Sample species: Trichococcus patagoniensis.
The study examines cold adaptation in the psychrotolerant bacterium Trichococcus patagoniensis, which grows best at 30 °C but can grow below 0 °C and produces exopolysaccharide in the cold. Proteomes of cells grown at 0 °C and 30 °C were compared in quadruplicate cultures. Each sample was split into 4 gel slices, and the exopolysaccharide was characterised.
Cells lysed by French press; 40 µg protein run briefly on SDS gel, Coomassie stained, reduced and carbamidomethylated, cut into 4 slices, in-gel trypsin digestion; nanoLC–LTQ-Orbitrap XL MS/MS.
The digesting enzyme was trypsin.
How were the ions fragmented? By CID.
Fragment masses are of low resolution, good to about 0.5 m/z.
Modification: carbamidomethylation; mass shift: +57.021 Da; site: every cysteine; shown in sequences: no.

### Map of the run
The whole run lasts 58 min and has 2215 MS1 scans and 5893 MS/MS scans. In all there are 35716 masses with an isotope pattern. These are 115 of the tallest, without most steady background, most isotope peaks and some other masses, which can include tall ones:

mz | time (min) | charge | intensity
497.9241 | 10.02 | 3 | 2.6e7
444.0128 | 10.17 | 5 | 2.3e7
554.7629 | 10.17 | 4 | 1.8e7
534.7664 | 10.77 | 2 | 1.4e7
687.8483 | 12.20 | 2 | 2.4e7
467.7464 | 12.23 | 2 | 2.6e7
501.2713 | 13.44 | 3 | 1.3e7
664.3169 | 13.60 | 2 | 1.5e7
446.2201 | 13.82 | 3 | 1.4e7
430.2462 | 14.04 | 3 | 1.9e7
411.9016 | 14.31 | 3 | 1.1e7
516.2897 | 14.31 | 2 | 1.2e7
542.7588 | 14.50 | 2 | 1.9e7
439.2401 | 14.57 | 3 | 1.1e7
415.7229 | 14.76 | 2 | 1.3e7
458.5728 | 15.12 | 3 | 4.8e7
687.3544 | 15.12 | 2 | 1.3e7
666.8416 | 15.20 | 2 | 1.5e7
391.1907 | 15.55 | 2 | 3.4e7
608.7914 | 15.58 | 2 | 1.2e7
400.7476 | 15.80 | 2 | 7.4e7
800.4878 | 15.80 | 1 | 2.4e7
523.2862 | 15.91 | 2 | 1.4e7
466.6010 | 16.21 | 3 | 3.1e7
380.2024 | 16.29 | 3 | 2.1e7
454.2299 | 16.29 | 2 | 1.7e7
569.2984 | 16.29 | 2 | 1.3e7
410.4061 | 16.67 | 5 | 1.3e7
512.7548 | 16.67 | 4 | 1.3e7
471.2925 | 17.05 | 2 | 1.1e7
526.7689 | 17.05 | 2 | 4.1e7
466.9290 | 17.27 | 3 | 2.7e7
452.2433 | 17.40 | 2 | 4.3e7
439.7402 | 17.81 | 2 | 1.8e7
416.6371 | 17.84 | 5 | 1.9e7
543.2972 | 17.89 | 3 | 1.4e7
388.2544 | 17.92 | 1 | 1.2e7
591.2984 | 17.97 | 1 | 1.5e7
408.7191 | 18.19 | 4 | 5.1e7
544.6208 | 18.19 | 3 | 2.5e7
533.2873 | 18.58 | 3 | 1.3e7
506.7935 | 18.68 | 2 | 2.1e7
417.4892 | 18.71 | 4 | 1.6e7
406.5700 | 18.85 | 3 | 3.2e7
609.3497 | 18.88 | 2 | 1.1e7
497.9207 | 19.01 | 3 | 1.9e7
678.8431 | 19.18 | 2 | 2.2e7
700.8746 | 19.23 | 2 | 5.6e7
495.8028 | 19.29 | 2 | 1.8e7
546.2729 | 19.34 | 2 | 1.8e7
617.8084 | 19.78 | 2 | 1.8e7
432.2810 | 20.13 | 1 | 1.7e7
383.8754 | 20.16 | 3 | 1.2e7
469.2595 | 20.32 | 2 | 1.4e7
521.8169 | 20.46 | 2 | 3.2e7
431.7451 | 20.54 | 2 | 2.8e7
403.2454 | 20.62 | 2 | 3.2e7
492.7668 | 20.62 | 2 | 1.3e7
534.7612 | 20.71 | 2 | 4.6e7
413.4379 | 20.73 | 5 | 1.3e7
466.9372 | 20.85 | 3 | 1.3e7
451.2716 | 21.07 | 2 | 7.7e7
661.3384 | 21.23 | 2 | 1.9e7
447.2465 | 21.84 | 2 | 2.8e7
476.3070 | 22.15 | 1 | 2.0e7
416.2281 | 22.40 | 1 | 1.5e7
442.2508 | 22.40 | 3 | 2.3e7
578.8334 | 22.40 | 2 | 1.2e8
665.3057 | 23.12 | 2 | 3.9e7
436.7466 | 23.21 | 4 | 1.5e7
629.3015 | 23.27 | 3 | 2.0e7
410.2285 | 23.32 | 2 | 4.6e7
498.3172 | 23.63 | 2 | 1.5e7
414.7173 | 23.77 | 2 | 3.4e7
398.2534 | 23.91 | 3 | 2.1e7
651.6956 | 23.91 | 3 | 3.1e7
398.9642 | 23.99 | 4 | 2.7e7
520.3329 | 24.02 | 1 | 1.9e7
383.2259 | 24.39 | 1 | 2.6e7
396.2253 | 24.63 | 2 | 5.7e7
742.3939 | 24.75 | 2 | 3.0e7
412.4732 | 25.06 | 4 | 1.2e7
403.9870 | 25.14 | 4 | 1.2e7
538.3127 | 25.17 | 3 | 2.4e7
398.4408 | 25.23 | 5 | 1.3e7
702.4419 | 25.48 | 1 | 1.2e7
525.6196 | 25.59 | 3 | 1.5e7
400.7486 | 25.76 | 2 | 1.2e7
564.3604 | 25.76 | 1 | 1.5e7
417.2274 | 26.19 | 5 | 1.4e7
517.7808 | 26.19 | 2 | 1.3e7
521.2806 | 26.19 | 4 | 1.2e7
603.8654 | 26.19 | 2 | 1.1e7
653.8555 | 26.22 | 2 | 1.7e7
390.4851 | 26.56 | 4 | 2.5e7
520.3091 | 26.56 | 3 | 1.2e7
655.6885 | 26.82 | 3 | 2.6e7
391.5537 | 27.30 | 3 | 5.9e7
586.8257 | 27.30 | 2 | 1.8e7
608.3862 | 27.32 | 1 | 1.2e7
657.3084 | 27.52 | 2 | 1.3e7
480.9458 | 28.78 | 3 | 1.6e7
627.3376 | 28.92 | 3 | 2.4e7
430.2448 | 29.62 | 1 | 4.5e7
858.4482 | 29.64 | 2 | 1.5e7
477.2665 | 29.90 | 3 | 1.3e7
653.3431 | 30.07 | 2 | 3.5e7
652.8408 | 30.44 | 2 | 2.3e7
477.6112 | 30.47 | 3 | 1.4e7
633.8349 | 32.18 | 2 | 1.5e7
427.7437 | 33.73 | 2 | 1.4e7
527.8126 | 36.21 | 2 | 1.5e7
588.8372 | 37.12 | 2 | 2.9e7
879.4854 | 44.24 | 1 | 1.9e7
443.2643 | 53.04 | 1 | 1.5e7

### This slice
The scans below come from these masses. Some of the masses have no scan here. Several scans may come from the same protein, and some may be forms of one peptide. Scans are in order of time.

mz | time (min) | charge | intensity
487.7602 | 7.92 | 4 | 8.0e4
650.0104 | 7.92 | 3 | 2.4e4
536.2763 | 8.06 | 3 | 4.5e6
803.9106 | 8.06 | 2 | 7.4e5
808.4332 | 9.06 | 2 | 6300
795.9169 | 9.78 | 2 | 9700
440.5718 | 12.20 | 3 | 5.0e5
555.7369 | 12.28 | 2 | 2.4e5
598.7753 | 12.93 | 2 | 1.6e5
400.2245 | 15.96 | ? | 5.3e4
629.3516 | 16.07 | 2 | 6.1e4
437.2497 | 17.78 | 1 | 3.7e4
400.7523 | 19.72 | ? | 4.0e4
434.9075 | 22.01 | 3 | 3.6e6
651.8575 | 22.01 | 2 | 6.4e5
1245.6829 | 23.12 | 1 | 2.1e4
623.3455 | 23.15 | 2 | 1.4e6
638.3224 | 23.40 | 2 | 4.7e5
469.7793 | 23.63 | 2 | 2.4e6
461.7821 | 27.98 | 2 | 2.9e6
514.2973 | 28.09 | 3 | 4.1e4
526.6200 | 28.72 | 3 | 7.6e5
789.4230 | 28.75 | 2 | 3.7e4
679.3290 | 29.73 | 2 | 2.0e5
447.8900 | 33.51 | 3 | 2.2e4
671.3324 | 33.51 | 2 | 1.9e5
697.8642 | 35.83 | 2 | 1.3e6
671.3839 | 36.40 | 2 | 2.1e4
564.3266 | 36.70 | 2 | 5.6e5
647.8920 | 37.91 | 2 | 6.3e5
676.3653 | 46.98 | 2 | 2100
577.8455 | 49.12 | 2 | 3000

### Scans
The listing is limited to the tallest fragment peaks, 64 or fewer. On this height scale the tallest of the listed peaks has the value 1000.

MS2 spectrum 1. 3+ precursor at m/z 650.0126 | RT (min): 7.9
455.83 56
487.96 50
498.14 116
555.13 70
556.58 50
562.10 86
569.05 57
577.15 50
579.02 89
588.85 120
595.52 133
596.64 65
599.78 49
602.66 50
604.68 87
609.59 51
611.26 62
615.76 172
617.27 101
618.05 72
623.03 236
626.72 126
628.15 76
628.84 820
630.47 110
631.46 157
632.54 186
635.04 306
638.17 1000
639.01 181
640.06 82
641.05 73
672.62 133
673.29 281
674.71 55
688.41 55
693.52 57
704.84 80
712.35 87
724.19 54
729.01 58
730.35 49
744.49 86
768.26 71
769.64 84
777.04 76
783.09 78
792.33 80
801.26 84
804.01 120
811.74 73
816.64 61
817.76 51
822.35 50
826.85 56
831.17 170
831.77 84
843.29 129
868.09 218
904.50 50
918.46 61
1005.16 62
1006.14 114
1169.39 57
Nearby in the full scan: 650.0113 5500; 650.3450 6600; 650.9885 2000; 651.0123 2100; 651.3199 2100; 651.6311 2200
Candidate: NVKM[Oxidation]AKPASSSSAPTQTVK
Certainty: 0.99
Protein: Membrane protein insertase YidC (yidC, A0A2T5ILF0)
Fragment assignments:
673.29: y6
744.49: y7
918.46: y9
730.35: y15++
804.01: y16++
868.09: y17++
579.02: y17+++
688.41: b6
638.17: b13++
801.26: b16++

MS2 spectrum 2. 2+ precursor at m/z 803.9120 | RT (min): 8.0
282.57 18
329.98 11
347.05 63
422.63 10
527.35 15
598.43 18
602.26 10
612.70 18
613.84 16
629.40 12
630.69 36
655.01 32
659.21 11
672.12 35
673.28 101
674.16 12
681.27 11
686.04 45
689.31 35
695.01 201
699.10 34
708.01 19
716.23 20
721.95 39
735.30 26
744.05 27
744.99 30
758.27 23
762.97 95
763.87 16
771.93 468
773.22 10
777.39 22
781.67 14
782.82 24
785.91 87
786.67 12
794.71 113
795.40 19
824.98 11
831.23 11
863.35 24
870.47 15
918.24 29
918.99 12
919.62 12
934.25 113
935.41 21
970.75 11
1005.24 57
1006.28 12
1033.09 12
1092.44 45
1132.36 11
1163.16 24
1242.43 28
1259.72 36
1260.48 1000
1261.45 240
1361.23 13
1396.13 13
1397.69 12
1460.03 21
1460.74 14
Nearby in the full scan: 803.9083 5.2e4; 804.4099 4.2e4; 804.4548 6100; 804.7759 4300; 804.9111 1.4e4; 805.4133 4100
Candidate: M[Oxidation]AKPASSSSAPTQTVK
Certainty: 0.99
Protein: Membrane protein insertase YidC (yidC, A0A2T5ILF0)
Fragment assignments:
673.28: y6
918.24: y9
1005.24: y10
1092.44: y11
1260.48: y13
695.01: y14++
689.31: b7
863.35: b9
934.25: b10
1132.36: b12
672.12: b7-NH3
758.27: b8-H2O
794.71: p-H2O++
674.16: y6 13C
935.41: b10 13C
1006.28: y10 13C
1261.45: y13 13C

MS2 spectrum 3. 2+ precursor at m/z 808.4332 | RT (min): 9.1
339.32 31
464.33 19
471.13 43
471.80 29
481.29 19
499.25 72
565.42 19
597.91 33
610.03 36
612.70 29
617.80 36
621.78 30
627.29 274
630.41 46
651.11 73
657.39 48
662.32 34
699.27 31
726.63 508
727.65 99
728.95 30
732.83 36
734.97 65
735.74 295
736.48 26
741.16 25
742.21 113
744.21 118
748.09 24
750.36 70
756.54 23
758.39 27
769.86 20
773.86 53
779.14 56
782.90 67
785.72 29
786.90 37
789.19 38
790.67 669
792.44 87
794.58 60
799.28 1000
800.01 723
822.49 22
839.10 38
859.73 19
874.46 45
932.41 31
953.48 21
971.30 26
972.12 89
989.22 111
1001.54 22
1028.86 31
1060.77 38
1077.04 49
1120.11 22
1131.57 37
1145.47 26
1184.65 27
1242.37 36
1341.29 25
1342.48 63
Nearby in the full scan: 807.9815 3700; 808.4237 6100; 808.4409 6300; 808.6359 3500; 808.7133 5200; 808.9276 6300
Candidate: QVEEEMKDRPVKK
Certainty: 0.99
Protein: Membrane protein insertase YidC (yidC, A0A2T5ILF0)
Fragment assignments:
471.13: y4
627.29: y5
742.21: y6
1001.54: y8
744.21: y12++
874.46: b7
989.22: b8
1145.47: b9
971.30: b8-H2O
972.12: b8-NH3
799.28: p-H2O++

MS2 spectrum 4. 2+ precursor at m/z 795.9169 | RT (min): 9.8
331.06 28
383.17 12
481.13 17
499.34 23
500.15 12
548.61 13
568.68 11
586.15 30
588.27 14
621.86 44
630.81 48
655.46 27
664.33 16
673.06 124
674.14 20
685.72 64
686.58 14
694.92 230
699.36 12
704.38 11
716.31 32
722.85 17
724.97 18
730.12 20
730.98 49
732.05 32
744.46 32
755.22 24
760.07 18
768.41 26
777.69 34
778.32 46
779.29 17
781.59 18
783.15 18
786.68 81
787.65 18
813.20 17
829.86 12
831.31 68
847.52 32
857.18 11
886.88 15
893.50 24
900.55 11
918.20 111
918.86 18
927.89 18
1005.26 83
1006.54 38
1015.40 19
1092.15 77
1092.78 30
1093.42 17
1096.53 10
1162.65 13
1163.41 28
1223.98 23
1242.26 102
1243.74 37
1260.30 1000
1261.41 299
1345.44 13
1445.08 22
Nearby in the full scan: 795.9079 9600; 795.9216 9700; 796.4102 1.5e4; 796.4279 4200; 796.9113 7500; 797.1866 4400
Relative to scan 2, the neutral mass is about 15.99 Da lighter. The peaks in common include that scan's y10, y11, y13 and y14++.
Candidate: MAKPASSSSAPTQTVK
Certainty: 0.99
Protein: Membrane protein insertase YidC (yidC, A0A2T5ILF0)
Fragment assignments:
831.31: y8
1005.26: y10
1092.15: y11
1163.41: y12
1260.30: y13
630.81: y13++
694.92: y14++
331.06: b3
586.15: b6
1242.26: y13-H2O
685.72: y14-H2O++
673.06: b7 or y6
918.20: y9 or b10
786.68: p-H2O++
1261.41: y13 13C

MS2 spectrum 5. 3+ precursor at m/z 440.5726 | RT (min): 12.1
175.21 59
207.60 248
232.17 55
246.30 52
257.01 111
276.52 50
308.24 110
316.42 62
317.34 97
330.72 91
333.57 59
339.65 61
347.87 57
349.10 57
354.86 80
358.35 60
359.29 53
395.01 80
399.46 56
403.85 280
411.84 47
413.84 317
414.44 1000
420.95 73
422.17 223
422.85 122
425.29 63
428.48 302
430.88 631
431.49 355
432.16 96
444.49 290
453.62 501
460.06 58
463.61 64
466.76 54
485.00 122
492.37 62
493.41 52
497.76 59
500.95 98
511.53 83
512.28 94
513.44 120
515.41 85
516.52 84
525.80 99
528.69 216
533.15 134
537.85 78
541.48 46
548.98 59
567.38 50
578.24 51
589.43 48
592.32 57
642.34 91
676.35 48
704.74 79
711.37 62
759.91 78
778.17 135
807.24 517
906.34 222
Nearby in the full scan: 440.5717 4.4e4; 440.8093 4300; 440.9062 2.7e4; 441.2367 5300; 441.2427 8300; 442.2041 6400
Candidate: KITM[Oxidation]TSEVPAAR
Certainty: 0.99
Protein: Homoserine kinase (thrB, A0A2T5IR07)
Fragment assignments:
175.21: y1
246.30: y2
317.34: y3
414.44: y4
207.60: y4++
513.44: y5
642.34: y6
339.65: b6++
807.24: b7
906.34: b8
453.62: b8++
537.85: b10++
330.72: b6-H2O++

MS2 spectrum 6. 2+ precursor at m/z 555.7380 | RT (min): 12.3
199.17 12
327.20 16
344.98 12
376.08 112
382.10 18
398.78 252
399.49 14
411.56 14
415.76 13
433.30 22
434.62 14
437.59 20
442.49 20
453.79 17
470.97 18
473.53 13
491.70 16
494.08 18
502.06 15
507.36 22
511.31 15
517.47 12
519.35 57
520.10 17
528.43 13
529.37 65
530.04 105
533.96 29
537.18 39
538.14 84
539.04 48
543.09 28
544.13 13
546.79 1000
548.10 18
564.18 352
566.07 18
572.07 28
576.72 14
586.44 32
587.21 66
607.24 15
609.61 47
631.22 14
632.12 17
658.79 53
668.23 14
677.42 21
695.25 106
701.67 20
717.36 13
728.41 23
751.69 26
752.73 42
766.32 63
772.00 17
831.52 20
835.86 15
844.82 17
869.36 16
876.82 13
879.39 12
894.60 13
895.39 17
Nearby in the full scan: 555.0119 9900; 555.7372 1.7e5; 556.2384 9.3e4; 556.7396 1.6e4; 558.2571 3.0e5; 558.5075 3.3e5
Candidate: QSEAMGMNSR
Certainty: 0.99
Protein: Bifunctional protein FolD (folD, A0A2T5IKH1)
Fragment assignments:
376.08: y3
564.18: y5
695.25: y6
766.32: y7
530.04: b5-NH3
587.21: b6-NH3
546.79: p-H2O++

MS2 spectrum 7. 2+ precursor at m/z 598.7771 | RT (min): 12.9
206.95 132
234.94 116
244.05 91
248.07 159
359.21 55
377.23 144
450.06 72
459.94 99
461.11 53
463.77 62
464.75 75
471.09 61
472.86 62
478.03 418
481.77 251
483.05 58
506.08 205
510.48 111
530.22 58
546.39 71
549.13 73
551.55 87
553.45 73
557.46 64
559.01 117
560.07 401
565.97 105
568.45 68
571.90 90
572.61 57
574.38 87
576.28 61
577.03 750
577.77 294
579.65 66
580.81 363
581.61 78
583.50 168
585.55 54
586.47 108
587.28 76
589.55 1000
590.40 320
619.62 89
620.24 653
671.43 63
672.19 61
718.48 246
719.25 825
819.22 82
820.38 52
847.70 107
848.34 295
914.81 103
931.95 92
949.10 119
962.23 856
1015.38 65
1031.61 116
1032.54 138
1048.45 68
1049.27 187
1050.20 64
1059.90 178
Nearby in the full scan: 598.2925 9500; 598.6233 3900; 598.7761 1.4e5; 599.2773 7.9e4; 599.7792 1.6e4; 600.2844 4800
Candidate: FSNEVNEETK
Certainty: 0.99
Protein: Peptide/nickel transport system permease protein (C8U37_12621, A0A2T5IAF1)
Fragment assignments:
248.07: y2
377.23: y3
506.08: y4
620.24: y5
719.25: y6
848.34: y7
962.23: y8
481.77: y8++
1049.27: y9
234.94: b2
478.03: b4
577.03: b5
949.10: b8
459.94: b4-H2O
559.01: b5-H2O
560.07: b5-NH3
206.95: a2
450.06: a4
549.13: a5
589.55: p-H2O++

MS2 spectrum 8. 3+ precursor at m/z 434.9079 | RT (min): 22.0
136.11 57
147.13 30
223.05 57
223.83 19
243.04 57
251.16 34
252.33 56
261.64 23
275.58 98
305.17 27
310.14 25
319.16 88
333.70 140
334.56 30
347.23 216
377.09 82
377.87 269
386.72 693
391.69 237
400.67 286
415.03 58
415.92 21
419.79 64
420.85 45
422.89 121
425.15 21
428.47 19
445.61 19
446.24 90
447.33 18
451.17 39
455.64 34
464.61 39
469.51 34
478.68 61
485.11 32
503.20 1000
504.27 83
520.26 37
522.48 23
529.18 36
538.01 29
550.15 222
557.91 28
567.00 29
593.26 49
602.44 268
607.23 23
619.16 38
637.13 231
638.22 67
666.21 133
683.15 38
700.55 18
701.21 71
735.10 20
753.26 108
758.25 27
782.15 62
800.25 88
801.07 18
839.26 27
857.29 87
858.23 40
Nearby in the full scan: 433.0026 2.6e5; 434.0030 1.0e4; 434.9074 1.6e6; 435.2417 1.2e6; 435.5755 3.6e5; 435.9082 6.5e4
Candidate: VAHLESYGVTVK
Certainty: 0.99
Protein: 3-oxoacyl-[acyl-carrier-protein] reductase (C8U37_10975, A0A2T5IKF3)
Fragment assignments:
147.13: y1
347.23: y3
446.24: y4
503.20: y5
666.21: y6
333.70: y6++
753.26: y7
377.09: y7++
602.44: y11++
550.15: b5
275.58: b5++
637.13: b6
319.16: b6++
800.25: b7
400.67: b7++
857.29: b8
478.68: b9++
529.18: b10++
619.16: b6-H2O
391.69: b7-H2O++
839.26: b8-H2O
447.33: y4 13C
504.27: y5 13C
638.22: b6 13C
801.07: b7 13C
858.23: b8 13C

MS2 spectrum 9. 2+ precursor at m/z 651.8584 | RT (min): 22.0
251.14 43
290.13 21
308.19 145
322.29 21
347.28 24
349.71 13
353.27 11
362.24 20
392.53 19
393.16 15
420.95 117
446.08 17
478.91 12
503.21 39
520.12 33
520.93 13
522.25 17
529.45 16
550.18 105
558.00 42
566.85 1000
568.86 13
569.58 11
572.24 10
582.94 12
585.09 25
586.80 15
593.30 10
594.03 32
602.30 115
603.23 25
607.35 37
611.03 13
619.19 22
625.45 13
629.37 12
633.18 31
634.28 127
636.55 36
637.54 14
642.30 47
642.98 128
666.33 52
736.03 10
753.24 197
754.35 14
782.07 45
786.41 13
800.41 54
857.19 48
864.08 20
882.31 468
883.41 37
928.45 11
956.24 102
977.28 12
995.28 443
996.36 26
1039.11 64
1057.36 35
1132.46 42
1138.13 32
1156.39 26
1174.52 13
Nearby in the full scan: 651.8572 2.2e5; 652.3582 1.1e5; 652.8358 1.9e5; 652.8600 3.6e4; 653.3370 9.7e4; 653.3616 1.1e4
Same neutral mass as scan 8, at another charge and at about the same time. The peaks in common include scan 8's b5, b7, b8, y3, y5, y6, y7 and y11++.
Candidate: VAHLESYGVTVK
Certainty: 0.99
Protein: 3-oxoacyl-[acyl-carrier-protein] reductase (C8U37_10975, A0A2T5IKF3)
Fragment assignments:
347.28: y3
503.21: y5
666.33: y6
753.24: y7
882.31: y8
995.28: y9
1132.46: y10
566.85: y10++
602.30: y11++
308.19: b3
420.95: b4
550.18: b5
800.41: b7
857.19: b8
956.24: b9
1057.36: b10
1156.39: b11
290.13: b3-H2O
619.19: b6-H2O
642.98: p-H2O++
754.35: y7 13C
883.41: y8 13C
996.36: y9 13C

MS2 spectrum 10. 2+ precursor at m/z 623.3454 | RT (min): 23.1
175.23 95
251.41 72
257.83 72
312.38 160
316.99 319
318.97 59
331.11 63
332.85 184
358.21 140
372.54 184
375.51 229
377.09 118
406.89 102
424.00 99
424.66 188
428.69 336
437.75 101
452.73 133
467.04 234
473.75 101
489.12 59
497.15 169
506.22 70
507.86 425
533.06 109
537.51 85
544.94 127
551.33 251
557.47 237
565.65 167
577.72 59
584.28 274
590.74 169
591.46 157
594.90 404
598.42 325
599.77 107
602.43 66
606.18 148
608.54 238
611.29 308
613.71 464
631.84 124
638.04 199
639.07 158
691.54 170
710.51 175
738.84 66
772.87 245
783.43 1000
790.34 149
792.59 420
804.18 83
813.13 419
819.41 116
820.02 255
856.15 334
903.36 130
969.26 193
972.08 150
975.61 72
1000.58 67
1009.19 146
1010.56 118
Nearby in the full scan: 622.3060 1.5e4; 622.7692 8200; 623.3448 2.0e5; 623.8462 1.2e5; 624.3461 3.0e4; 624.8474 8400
Candidate: VGEGIVTTVGSAR
Certainty: 0.99
Protein: Flotillin-like protein FloA (floA, A0A2T5IAC3)
Fragment assignments:
175.23: y1
489.12: y5
691.54: y7
790.34: y8
903.36: y9
1000.58: b11

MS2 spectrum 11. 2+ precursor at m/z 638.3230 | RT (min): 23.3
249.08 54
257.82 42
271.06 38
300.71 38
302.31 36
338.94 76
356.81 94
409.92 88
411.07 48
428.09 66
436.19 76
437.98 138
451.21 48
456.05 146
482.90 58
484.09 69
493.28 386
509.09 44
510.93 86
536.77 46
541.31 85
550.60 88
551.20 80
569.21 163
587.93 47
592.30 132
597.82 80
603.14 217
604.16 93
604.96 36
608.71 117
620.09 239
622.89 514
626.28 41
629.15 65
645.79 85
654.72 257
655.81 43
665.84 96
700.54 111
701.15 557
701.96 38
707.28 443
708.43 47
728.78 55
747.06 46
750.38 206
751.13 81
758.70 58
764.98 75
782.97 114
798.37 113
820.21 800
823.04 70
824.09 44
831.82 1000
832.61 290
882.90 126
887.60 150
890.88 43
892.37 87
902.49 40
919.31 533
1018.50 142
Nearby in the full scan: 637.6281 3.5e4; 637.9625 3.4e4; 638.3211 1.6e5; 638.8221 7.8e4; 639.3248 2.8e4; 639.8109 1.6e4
Candidate: EGAVVIDVGM[Oxidation]NR
Certainty: 0.99
Protein: Bifunctional protein FolD (folD, A0A2T5IKH1)
Fragment assignments:
436.19: y3
493.28: y4
592.30: y5
707.28: y6
820.21: y7
919.31: y8
1018.50: y9
257.82: b3
356.81: b4
456.05: b5
569.21: b6
271.06: y2-H2O
338.94: b4-H2O
437.98: b5-H2O
551.20: b6-H2O
428.09: a5
629.15: p-H2O++
708.43: y6 13C

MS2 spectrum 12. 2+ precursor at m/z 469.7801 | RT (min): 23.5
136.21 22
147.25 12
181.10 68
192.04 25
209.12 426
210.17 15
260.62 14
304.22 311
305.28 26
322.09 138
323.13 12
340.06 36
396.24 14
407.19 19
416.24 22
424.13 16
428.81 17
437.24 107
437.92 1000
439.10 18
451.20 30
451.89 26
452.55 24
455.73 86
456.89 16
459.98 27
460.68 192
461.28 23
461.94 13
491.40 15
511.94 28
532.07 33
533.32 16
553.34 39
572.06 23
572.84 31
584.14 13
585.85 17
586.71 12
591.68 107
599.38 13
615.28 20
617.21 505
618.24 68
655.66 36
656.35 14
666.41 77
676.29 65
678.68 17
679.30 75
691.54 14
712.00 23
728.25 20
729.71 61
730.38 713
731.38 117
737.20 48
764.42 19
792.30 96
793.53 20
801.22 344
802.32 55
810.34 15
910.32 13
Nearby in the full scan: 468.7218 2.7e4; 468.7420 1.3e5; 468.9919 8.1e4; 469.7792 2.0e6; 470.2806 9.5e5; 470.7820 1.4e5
Candidate: HALPLM[Oxidation]LK
Certainty: 0.99
Protein: 3-oxoacyl-[acyl-carrier-protein] reductase (C8U37_10975, A0A2T5IKF3)
Fragment assignments:
617.21: y5
730.38: y6
801.22: y7
209.12: b2
322.09: b3
532.07: b5
679.30: b6
792.30: b7
304.22: b3-H2O
181.10: a2
460.68: p-H2O++
618.24: y5 13C
731.38: y6 13C
802.32: y7 13C

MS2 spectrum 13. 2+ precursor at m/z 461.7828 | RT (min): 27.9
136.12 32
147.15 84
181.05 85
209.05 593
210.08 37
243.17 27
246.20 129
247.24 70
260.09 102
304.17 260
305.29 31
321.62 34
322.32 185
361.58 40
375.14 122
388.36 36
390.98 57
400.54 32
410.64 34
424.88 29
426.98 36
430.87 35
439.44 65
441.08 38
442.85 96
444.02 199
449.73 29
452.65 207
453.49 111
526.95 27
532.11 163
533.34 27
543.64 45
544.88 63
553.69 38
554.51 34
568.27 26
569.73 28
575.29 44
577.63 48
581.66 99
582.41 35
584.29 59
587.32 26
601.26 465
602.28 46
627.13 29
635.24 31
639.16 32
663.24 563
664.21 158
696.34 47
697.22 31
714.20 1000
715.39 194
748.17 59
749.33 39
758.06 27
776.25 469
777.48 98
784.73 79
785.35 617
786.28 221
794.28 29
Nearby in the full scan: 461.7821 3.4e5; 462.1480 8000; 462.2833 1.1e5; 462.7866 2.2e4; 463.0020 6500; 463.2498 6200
Relative to scan 12, the neutral mass is about 15.99 Da lighter. Shared peaks include that scan's b2, b3 and b5. Moved by the same mass: scan 12's b6 to 663.24, b7 to 776.25, y5 to 601.26, y6 to 714.20, y7 to 785.35.
Candidate: HALPLMLK
Certainty: 0.99
Protein: 3-oxoacyl-[acyl-carrier-protein] reductase (C8U37_10975, A0A2T5IKF3)
Fragment assignments:
147.15: y1
260.09: y2
390.98: y3
601.26: y5
714.20: y6
785.35: y7
209.05: b2
322.32: b3
532.11: b5
663.24: b6
776.25: b7
584.29: y5-NH3
304.17: b3-H2O
181.05: a2
452.65: p-H2O++
602.28: y5 13C
664.21: b6 13C
715.39: y6 13C
786.28: y7 13C

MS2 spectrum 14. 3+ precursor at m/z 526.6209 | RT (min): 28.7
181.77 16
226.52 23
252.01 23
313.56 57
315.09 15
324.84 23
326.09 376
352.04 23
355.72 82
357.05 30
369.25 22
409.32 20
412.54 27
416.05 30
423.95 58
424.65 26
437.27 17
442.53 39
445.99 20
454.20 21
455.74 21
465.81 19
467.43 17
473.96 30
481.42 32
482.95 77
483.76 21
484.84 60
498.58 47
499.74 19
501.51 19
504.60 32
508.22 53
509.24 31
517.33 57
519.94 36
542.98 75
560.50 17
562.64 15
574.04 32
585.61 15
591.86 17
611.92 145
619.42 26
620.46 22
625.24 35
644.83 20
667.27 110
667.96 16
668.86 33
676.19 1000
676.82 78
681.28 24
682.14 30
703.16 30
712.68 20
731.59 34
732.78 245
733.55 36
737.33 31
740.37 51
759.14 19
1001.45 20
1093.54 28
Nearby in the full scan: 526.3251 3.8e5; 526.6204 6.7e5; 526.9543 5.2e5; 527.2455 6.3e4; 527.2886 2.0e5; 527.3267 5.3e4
Candidate: ILEEYNIELEGKK
Certainty: 0.99
Protein: Bifunctional protein FolD (folD, A0A2T5IKH1)
Fragment assignments:
574.04: y5
703.16: y6
352.04: y6++
611.92: y10++
676.19: y11++
732.78: y12++
355.72: b3
484.84: b4
667.27: y11-H2O++

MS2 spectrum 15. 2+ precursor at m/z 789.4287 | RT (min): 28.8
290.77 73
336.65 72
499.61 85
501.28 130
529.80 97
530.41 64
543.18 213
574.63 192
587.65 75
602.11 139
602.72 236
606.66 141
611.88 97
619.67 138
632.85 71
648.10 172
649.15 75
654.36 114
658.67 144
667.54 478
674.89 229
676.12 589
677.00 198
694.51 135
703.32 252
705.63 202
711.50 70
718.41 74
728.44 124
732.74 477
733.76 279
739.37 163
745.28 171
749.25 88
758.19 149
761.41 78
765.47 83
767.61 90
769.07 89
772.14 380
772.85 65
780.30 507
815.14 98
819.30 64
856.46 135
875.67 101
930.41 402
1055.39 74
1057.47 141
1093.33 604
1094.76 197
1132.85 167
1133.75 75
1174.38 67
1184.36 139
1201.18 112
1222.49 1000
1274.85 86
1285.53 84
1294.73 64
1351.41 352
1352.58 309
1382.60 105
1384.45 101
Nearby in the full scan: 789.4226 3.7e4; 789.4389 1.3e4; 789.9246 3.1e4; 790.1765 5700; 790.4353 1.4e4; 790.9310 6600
Same neutral mass as scan 14, at another charge and at about the same time. Recurring here: scan 14's y6, y10++, y11++ and y12++.
Candidate: ILEEYNIELEGKK
Certainty: 0.99
Protein: Bifunctional protein FolD (folD, A0A2T5IKH1)
Fragment assignments:
703.32: y6
930.41: y8
1093.33: y9
1222.49: y10
611.88: y10++
1351.41: y11
676.12: y11++
732.74: y12++
648.10: b5
745.28: b6-NH3
1285.53: b11-H2O
780.30: p-H2O++
649.15: b5 13C
1352.58: y11 13C

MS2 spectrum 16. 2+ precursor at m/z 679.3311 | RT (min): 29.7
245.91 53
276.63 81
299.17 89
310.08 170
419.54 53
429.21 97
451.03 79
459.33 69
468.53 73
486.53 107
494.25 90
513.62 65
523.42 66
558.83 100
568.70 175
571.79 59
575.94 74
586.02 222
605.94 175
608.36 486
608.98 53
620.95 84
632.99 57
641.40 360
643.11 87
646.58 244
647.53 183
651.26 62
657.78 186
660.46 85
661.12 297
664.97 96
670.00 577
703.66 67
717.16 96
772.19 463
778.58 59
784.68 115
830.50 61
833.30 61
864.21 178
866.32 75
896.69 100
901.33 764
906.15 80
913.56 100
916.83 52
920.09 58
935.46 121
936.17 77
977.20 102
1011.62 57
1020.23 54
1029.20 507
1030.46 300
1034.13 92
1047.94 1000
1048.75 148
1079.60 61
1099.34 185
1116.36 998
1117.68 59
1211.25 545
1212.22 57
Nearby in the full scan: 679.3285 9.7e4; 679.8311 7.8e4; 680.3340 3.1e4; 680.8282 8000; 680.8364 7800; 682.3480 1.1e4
Candidate: AAVSQEMM[Oxidation]ALYK
Certainty: 0.98
Protein: Membrane protein insertase YidC (yidC, A0A2T5ILF0)
Fragment assignments:
310.08: y2
494.25: y4
641.40: y5
772.19: y6
901.33: y7
451.03: y7++
1029.20: y8
1116.36: y9
558.83: y9++
608.36: y10++
586.02: b6
717.16: b7
864.21: b8
935.46: b9
1211.25: b11
1099.34: y9-NH3
1030.46: b10-H2O
429.21: a5
670.00: p-H2O++
1212.22: b11 13C

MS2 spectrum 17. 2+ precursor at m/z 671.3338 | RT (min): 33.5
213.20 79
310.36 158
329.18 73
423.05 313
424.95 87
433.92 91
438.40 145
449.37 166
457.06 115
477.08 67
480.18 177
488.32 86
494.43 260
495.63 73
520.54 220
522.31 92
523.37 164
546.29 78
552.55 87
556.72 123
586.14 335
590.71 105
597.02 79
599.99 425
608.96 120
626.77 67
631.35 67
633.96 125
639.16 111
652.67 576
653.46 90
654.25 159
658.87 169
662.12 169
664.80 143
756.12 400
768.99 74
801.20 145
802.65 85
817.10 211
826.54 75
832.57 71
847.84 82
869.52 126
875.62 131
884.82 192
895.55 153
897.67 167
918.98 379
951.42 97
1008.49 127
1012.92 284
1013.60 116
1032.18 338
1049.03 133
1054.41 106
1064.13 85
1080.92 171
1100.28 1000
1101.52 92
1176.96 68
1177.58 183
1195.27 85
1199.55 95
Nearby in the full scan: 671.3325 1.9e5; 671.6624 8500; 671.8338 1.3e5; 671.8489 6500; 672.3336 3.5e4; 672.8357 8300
Compared with scan 16, this peptide measures about 15.99 Da lighter. Recurring here: scan 16's b6. Shifted by that mass, divided by the ion's charge: scan 16's b9 to 918.98, b11 to 1195.27, y6 to 756.12, y9 to 1100.28, y10++ to 599.99.
Candidate: AAVSQEMMALYK
Certainty: 0.99
Protein: Membrane protein insertase YidC (yidC, A0A2T5ILF0)
Fragment assignments:
423.05: y3
756.12: y6
1100.28: y9
1199.55: y10
599.99: y10++
329.18: b4
457.06: b5
586.14: b6
918.98: b9
1032.18: b10
1195.27: b11
477.08: y4-NH3
626.77: y11-H2O++
662.12: p-H2O++

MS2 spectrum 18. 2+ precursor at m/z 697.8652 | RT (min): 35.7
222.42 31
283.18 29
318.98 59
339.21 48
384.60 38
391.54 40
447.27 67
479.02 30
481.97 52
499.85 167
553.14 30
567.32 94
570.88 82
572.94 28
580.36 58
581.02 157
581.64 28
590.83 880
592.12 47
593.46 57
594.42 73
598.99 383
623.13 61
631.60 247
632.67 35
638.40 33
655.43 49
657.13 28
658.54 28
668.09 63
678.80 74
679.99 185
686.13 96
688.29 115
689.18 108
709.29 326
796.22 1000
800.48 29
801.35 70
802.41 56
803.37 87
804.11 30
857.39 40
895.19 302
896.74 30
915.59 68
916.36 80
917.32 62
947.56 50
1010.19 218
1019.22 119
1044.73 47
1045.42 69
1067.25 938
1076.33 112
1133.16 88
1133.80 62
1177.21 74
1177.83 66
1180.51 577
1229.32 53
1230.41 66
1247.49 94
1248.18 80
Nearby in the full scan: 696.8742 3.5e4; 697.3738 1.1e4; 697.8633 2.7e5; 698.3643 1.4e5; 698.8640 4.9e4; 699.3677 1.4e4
Candidate: TLLGDVSDFQTAK
Certainty: 0.99
Protein: 3-oxoacyl-[acyl-carrier-protein] reductase (C8U37_10975, A0A2T5IKF3)
Fragment assignments:
318.98: y3
709.29: y6
796.22: y7
895.19: y8
1010.19: y9
1067.25: y10
1180.51: y11
590.83: y11++
499.85: b5
598.99: b6
686.13: b7
801.35: b8
1076.33: b10
1177.21: b11
1248.18: b12
481.97: b5-H2O
581.02: b6-H2O
668.09: b7-H2O
1230.41: b12-H2O

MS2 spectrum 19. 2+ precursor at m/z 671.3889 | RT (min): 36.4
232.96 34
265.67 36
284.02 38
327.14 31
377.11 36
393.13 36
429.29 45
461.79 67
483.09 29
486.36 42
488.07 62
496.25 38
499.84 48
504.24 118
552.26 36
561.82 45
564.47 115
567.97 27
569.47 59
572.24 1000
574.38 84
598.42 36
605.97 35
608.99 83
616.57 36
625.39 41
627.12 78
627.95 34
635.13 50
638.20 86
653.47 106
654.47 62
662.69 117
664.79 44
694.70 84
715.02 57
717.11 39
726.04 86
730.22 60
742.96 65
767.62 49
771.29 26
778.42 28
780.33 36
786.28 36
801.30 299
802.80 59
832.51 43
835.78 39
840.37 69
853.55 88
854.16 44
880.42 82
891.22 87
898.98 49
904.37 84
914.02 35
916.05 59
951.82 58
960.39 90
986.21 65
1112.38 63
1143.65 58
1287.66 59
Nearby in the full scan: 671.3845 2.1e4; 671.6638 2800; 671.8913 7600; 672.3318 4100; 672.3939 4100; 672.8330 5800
Candidate: VVPSMIVQPMIK
Certainty: 0.90
Protein: Flotillin-like protein FloA (floA, A0A2T5IAC3)
Fragment assignments:
488.07: y4
572.24: y10++
627.12: b6
726.04: b7
854.16: b8
608.99: b6-H2O
627.95: b6 13C

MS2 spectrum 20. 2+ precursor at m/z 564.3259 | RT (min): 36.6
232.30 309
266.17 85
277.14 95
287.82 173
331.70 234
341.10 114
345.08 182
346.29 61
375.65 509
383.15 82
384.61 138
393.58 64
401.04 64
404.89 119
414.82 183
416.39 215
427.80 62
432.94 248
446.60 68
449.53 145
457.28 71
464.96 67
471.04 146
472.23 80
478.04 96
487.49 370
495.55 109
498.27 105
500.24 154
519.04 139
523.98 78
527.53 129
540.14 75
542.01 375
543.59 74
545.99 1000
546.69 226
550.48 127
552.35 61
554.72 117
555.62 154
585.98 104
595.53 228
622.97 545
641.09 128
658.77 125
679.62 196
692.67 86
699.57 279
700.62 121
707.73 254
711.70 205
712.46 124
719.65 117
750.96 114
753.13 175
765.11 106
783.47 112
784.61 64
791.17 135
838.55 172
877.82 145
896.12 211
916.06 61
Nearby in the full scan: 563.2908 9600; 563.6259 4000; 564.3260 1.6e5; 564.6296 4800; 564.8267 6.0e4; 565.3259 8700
Candidate: EADILVAAIGR
Certainty: 0.99
Protein: Bifunctional protein FolD (folD, A0A2T5IKH1)
Fragment assignments:
232.30: y2
416.39: y4
487.49: y5
699.57: y7
783.47: b8
555.62: p-H2O++
700.62: y7 13C
784.61: b8 13C

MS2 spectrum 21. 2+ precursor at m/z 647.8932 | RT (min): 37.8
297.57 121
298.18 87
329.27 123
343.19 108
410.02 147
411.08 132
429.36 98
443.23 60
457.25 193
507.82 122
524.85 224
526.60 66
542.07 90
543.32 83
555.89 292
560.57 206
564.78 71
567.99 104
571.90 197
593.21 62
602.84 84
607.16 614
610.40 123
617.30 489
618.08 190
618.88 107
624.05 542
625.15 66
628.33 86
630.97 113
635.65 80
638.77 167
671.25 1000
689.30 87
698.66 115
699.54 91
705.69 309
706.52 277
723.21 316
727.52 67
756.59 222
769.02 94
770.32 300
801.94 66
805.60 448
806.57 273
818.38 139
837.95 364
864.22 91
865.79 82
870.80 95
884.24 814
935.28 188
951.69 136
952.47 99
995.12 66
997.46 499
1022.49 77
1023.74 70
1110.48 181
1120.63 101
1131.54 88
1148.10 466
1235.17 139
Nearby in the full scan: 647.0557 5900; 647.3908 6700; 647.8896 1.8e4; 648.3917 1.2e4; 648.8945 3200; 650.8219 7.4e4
Candidate: ALLLNVVDNPVK
Certainty: 0.99
Protein: Serine/threonine transporter SstT (sstT, A0A2T5IJV8)
Fragment assignments:
343.19: y3
457.25: y4
571.90: y5
671.25: y6
770.32: y7
884.24: y8
997.46: y9
1110.48: y10
555.89: y10++
298.18: b3
624.05: b6
723.21: b7
607.16: b6-NH3
935.28: b9-NH3
1131.54: b11-NH3
638.77: p-H2O++
625.15: b6 13C

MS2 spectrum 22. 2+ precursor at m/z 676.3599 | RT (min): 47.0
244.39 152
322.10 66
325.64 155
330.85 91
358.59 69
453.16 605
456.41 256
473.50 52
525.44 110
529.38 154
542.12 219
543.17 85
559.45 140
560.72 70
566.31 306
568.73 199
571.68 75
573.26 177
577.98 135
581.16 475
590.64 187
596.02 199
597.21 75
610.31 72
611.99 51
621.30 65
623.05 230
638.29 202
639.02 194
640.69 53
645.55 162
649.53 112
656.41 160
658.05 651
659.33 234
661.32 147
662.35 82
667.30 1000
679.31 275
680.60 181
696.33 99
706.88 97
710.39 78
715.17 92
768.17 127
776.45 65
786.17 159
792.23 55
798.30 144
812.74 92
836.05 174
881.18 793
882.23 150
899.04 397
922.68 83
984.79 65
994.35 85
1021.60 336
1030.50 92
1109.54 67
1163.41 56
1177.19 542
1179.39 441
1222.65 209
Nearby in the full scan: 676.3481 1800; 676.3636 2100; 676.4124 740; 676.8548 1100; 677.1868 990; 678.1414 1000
Candidate: TAGTNDLLIMFR
Certainty: 0.99
Protein: Peptide/nickel transport system permease protein (C8U37_12621, A0A2T5IAF1)
Fragment assignments:
322.10: y2
453.16: y3
566.31: y4
679.31: y5
792.23: y6
1021.60: y8
1179.39: y10
330.85: b4
786.17: b8
1030.50: b10
661.32: y5-H2O
542.12: b6-H2O
768.17: b8-H2O
667.30: p-H2O++
662.35: y5-H2O 13C

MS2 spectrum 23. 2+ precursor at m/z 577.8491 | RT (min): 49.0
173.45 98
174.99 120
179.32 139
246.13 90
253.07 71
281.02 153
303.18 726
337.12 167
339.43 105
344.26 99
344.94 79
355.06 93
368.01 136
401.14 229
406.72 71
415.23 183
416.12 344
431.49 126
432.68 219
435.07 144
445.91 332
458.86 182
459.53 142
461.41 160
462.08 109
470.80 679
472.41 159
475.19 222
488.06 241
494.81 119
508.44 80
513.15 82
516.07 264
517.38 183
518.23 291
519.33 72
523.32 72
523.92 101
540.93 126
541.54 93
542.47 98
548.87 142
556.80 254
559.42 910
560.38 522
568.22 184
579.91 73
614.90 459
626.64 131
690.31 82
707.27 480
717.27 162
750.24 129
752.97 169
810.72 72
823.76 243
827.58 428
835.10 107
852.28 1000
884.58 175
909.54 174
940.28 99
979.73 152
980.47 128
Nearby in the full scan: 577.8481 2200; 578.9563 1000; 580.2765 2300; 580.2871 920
Candidate: DVLGQLLLGAR
Certainty: 0.99
Protein: Peptide/nickel transport system permease protein (C8U37_12621, A0A2T5IAF1)
Fragment assignments:
174.99: y1
246.13: y2
303.18: y3
416.12: y4
827.58: y8
470.80: y9++
513.15: b5
852.28: b8
909.54: b9
980.47: b10
810.72: y8-NH3

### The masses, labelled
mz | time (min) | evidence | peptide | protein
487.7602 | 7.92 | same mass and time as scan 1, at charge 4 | NVKM[Oxidation]AKPASSSSAPTQTVK | yidC
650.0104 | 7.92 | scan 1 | NVKM[Oxidation]AKPASSSSAPTQTVK | yidC
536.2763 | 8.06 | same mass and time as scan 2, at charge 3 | M[Oxidation]AKPASSSSAPTQTVK | yidC
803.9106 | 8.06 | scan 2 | M[Oxidation]AKPASSSSAPTQTVK | yidC
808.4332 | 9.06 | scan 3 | QVEEEMKDRPVKK | yidC
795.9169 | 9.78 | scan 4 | MAKPASSSSAPTQTVK | yidC
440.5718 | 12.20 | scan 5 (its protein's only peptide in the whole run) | KITM[Oxidation]TSEVPAAR | thrB (rests on one peptide)
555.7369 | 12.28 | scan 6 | QSEAMGMNSR | folD
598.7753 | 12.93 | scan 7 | FSNEVNEETK | Peptide/nickel transport system permease protein (A0A2T5IAF1)
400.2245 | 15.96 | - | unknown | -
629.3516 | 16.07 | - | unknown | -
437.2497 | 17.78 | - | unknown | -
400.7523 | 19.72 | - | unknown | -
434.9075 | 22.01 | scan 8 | VAHLESYGVTVK | 3-oxoacyl-[acyl-carrier-protein] reductase (A0A2T5IKF3)
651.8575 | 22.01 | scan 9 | VAHLESYGVTVK | 3-oxoacyl-[acyl-carrier-protein] reductase (A0A2T5IKF3)
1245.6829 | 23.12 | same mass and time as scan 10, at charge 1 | VGEGIVTTVGSAR | floA
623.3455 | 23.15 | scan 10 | VGEGIVTTVGSAR | floA
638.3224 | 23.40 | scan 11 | EGAVVIDVGM[Oxidation]NR | folD
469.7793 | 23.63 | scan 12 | HALPLM[Oxidation]LK | 3-oxoacyl-[acyl-carrier-protein] reductase (A0A2T5IKF3)
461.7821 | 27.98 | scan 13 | HALPLMLK | 3-oxoacyl-[acyl-carrier-protein] reductase (A0A2T5IKF3)
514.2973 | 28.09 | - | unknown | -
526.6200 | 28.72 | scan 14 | ILEEYNIELEGKK | folD
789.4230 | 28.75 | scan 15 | ILEEYNIELEGKK | folD
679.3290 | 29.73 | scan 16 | AAVSQEMM[Oxidation]ALYK | yidC
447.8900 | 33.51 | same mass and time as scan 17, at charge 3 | AAVSQEMMALYK | yidC
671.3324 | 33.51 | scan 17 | AAVSQEMMALYK | yidC
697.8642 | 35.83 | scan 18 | TLLGDVSDFQTAK | 3-oxoacyl-[acyl-carrier-protein] reductase (A0A2T5IKF3)
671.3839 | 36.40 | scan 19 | VVPSMIVQPMIK | floA
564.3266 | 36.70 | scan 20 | EADILVAAIGR | folD
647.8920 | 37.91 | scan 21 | ALLLNVVDNPVK | sstT
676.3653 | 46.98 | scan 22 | TAGTNDLLIMFR | Peptide/nickel transport system permease protein (A0A2T5IAF1)
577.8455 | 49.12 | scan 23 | DVLGQLLLGAR | Peptide/nickel transport system permease protein (A0A2T5IAF1)

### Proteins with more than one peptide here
- Scans 1, 2, 3, 4, 16 and 17: 4 peptides of Membrane protein insertase YidC (yidC, A0A2T5ILF0). These scans cover residues 117-128 and 258-289 of its 312 residues.
- Scans 6, 11, 14, 15 and 20: 4 peptides of Bifunctional protein FolD (folD, A0A2T5IKH1). These scans cover residues 56-65, 148-160, 201-211 and 222-233 of its 279 residues.
- Scans 7, 22 and 23: 3 peptides of Peptide/nickel transport system permease protein (C8U37_12621, A0A2T5IAF1). These scans cover residues 30-39, 109-119 and 219-230 of its 324 residues.
- Scans 8, 9, 12, 13 and 18: 3 peptides of 3-oxoacyl-[acyl-carrier-protein] reductase (C8U37_10975, A0A2T5IKF3). These scans cover residues 45-69 and 122-129 of its 243 residues.
- Scans 10 and 19: 2 peptides of Flotillin-like protein FloA (floA, A0A2T5IAC3). These scans cover residues 54-65 and 176-188 of its 328 residues.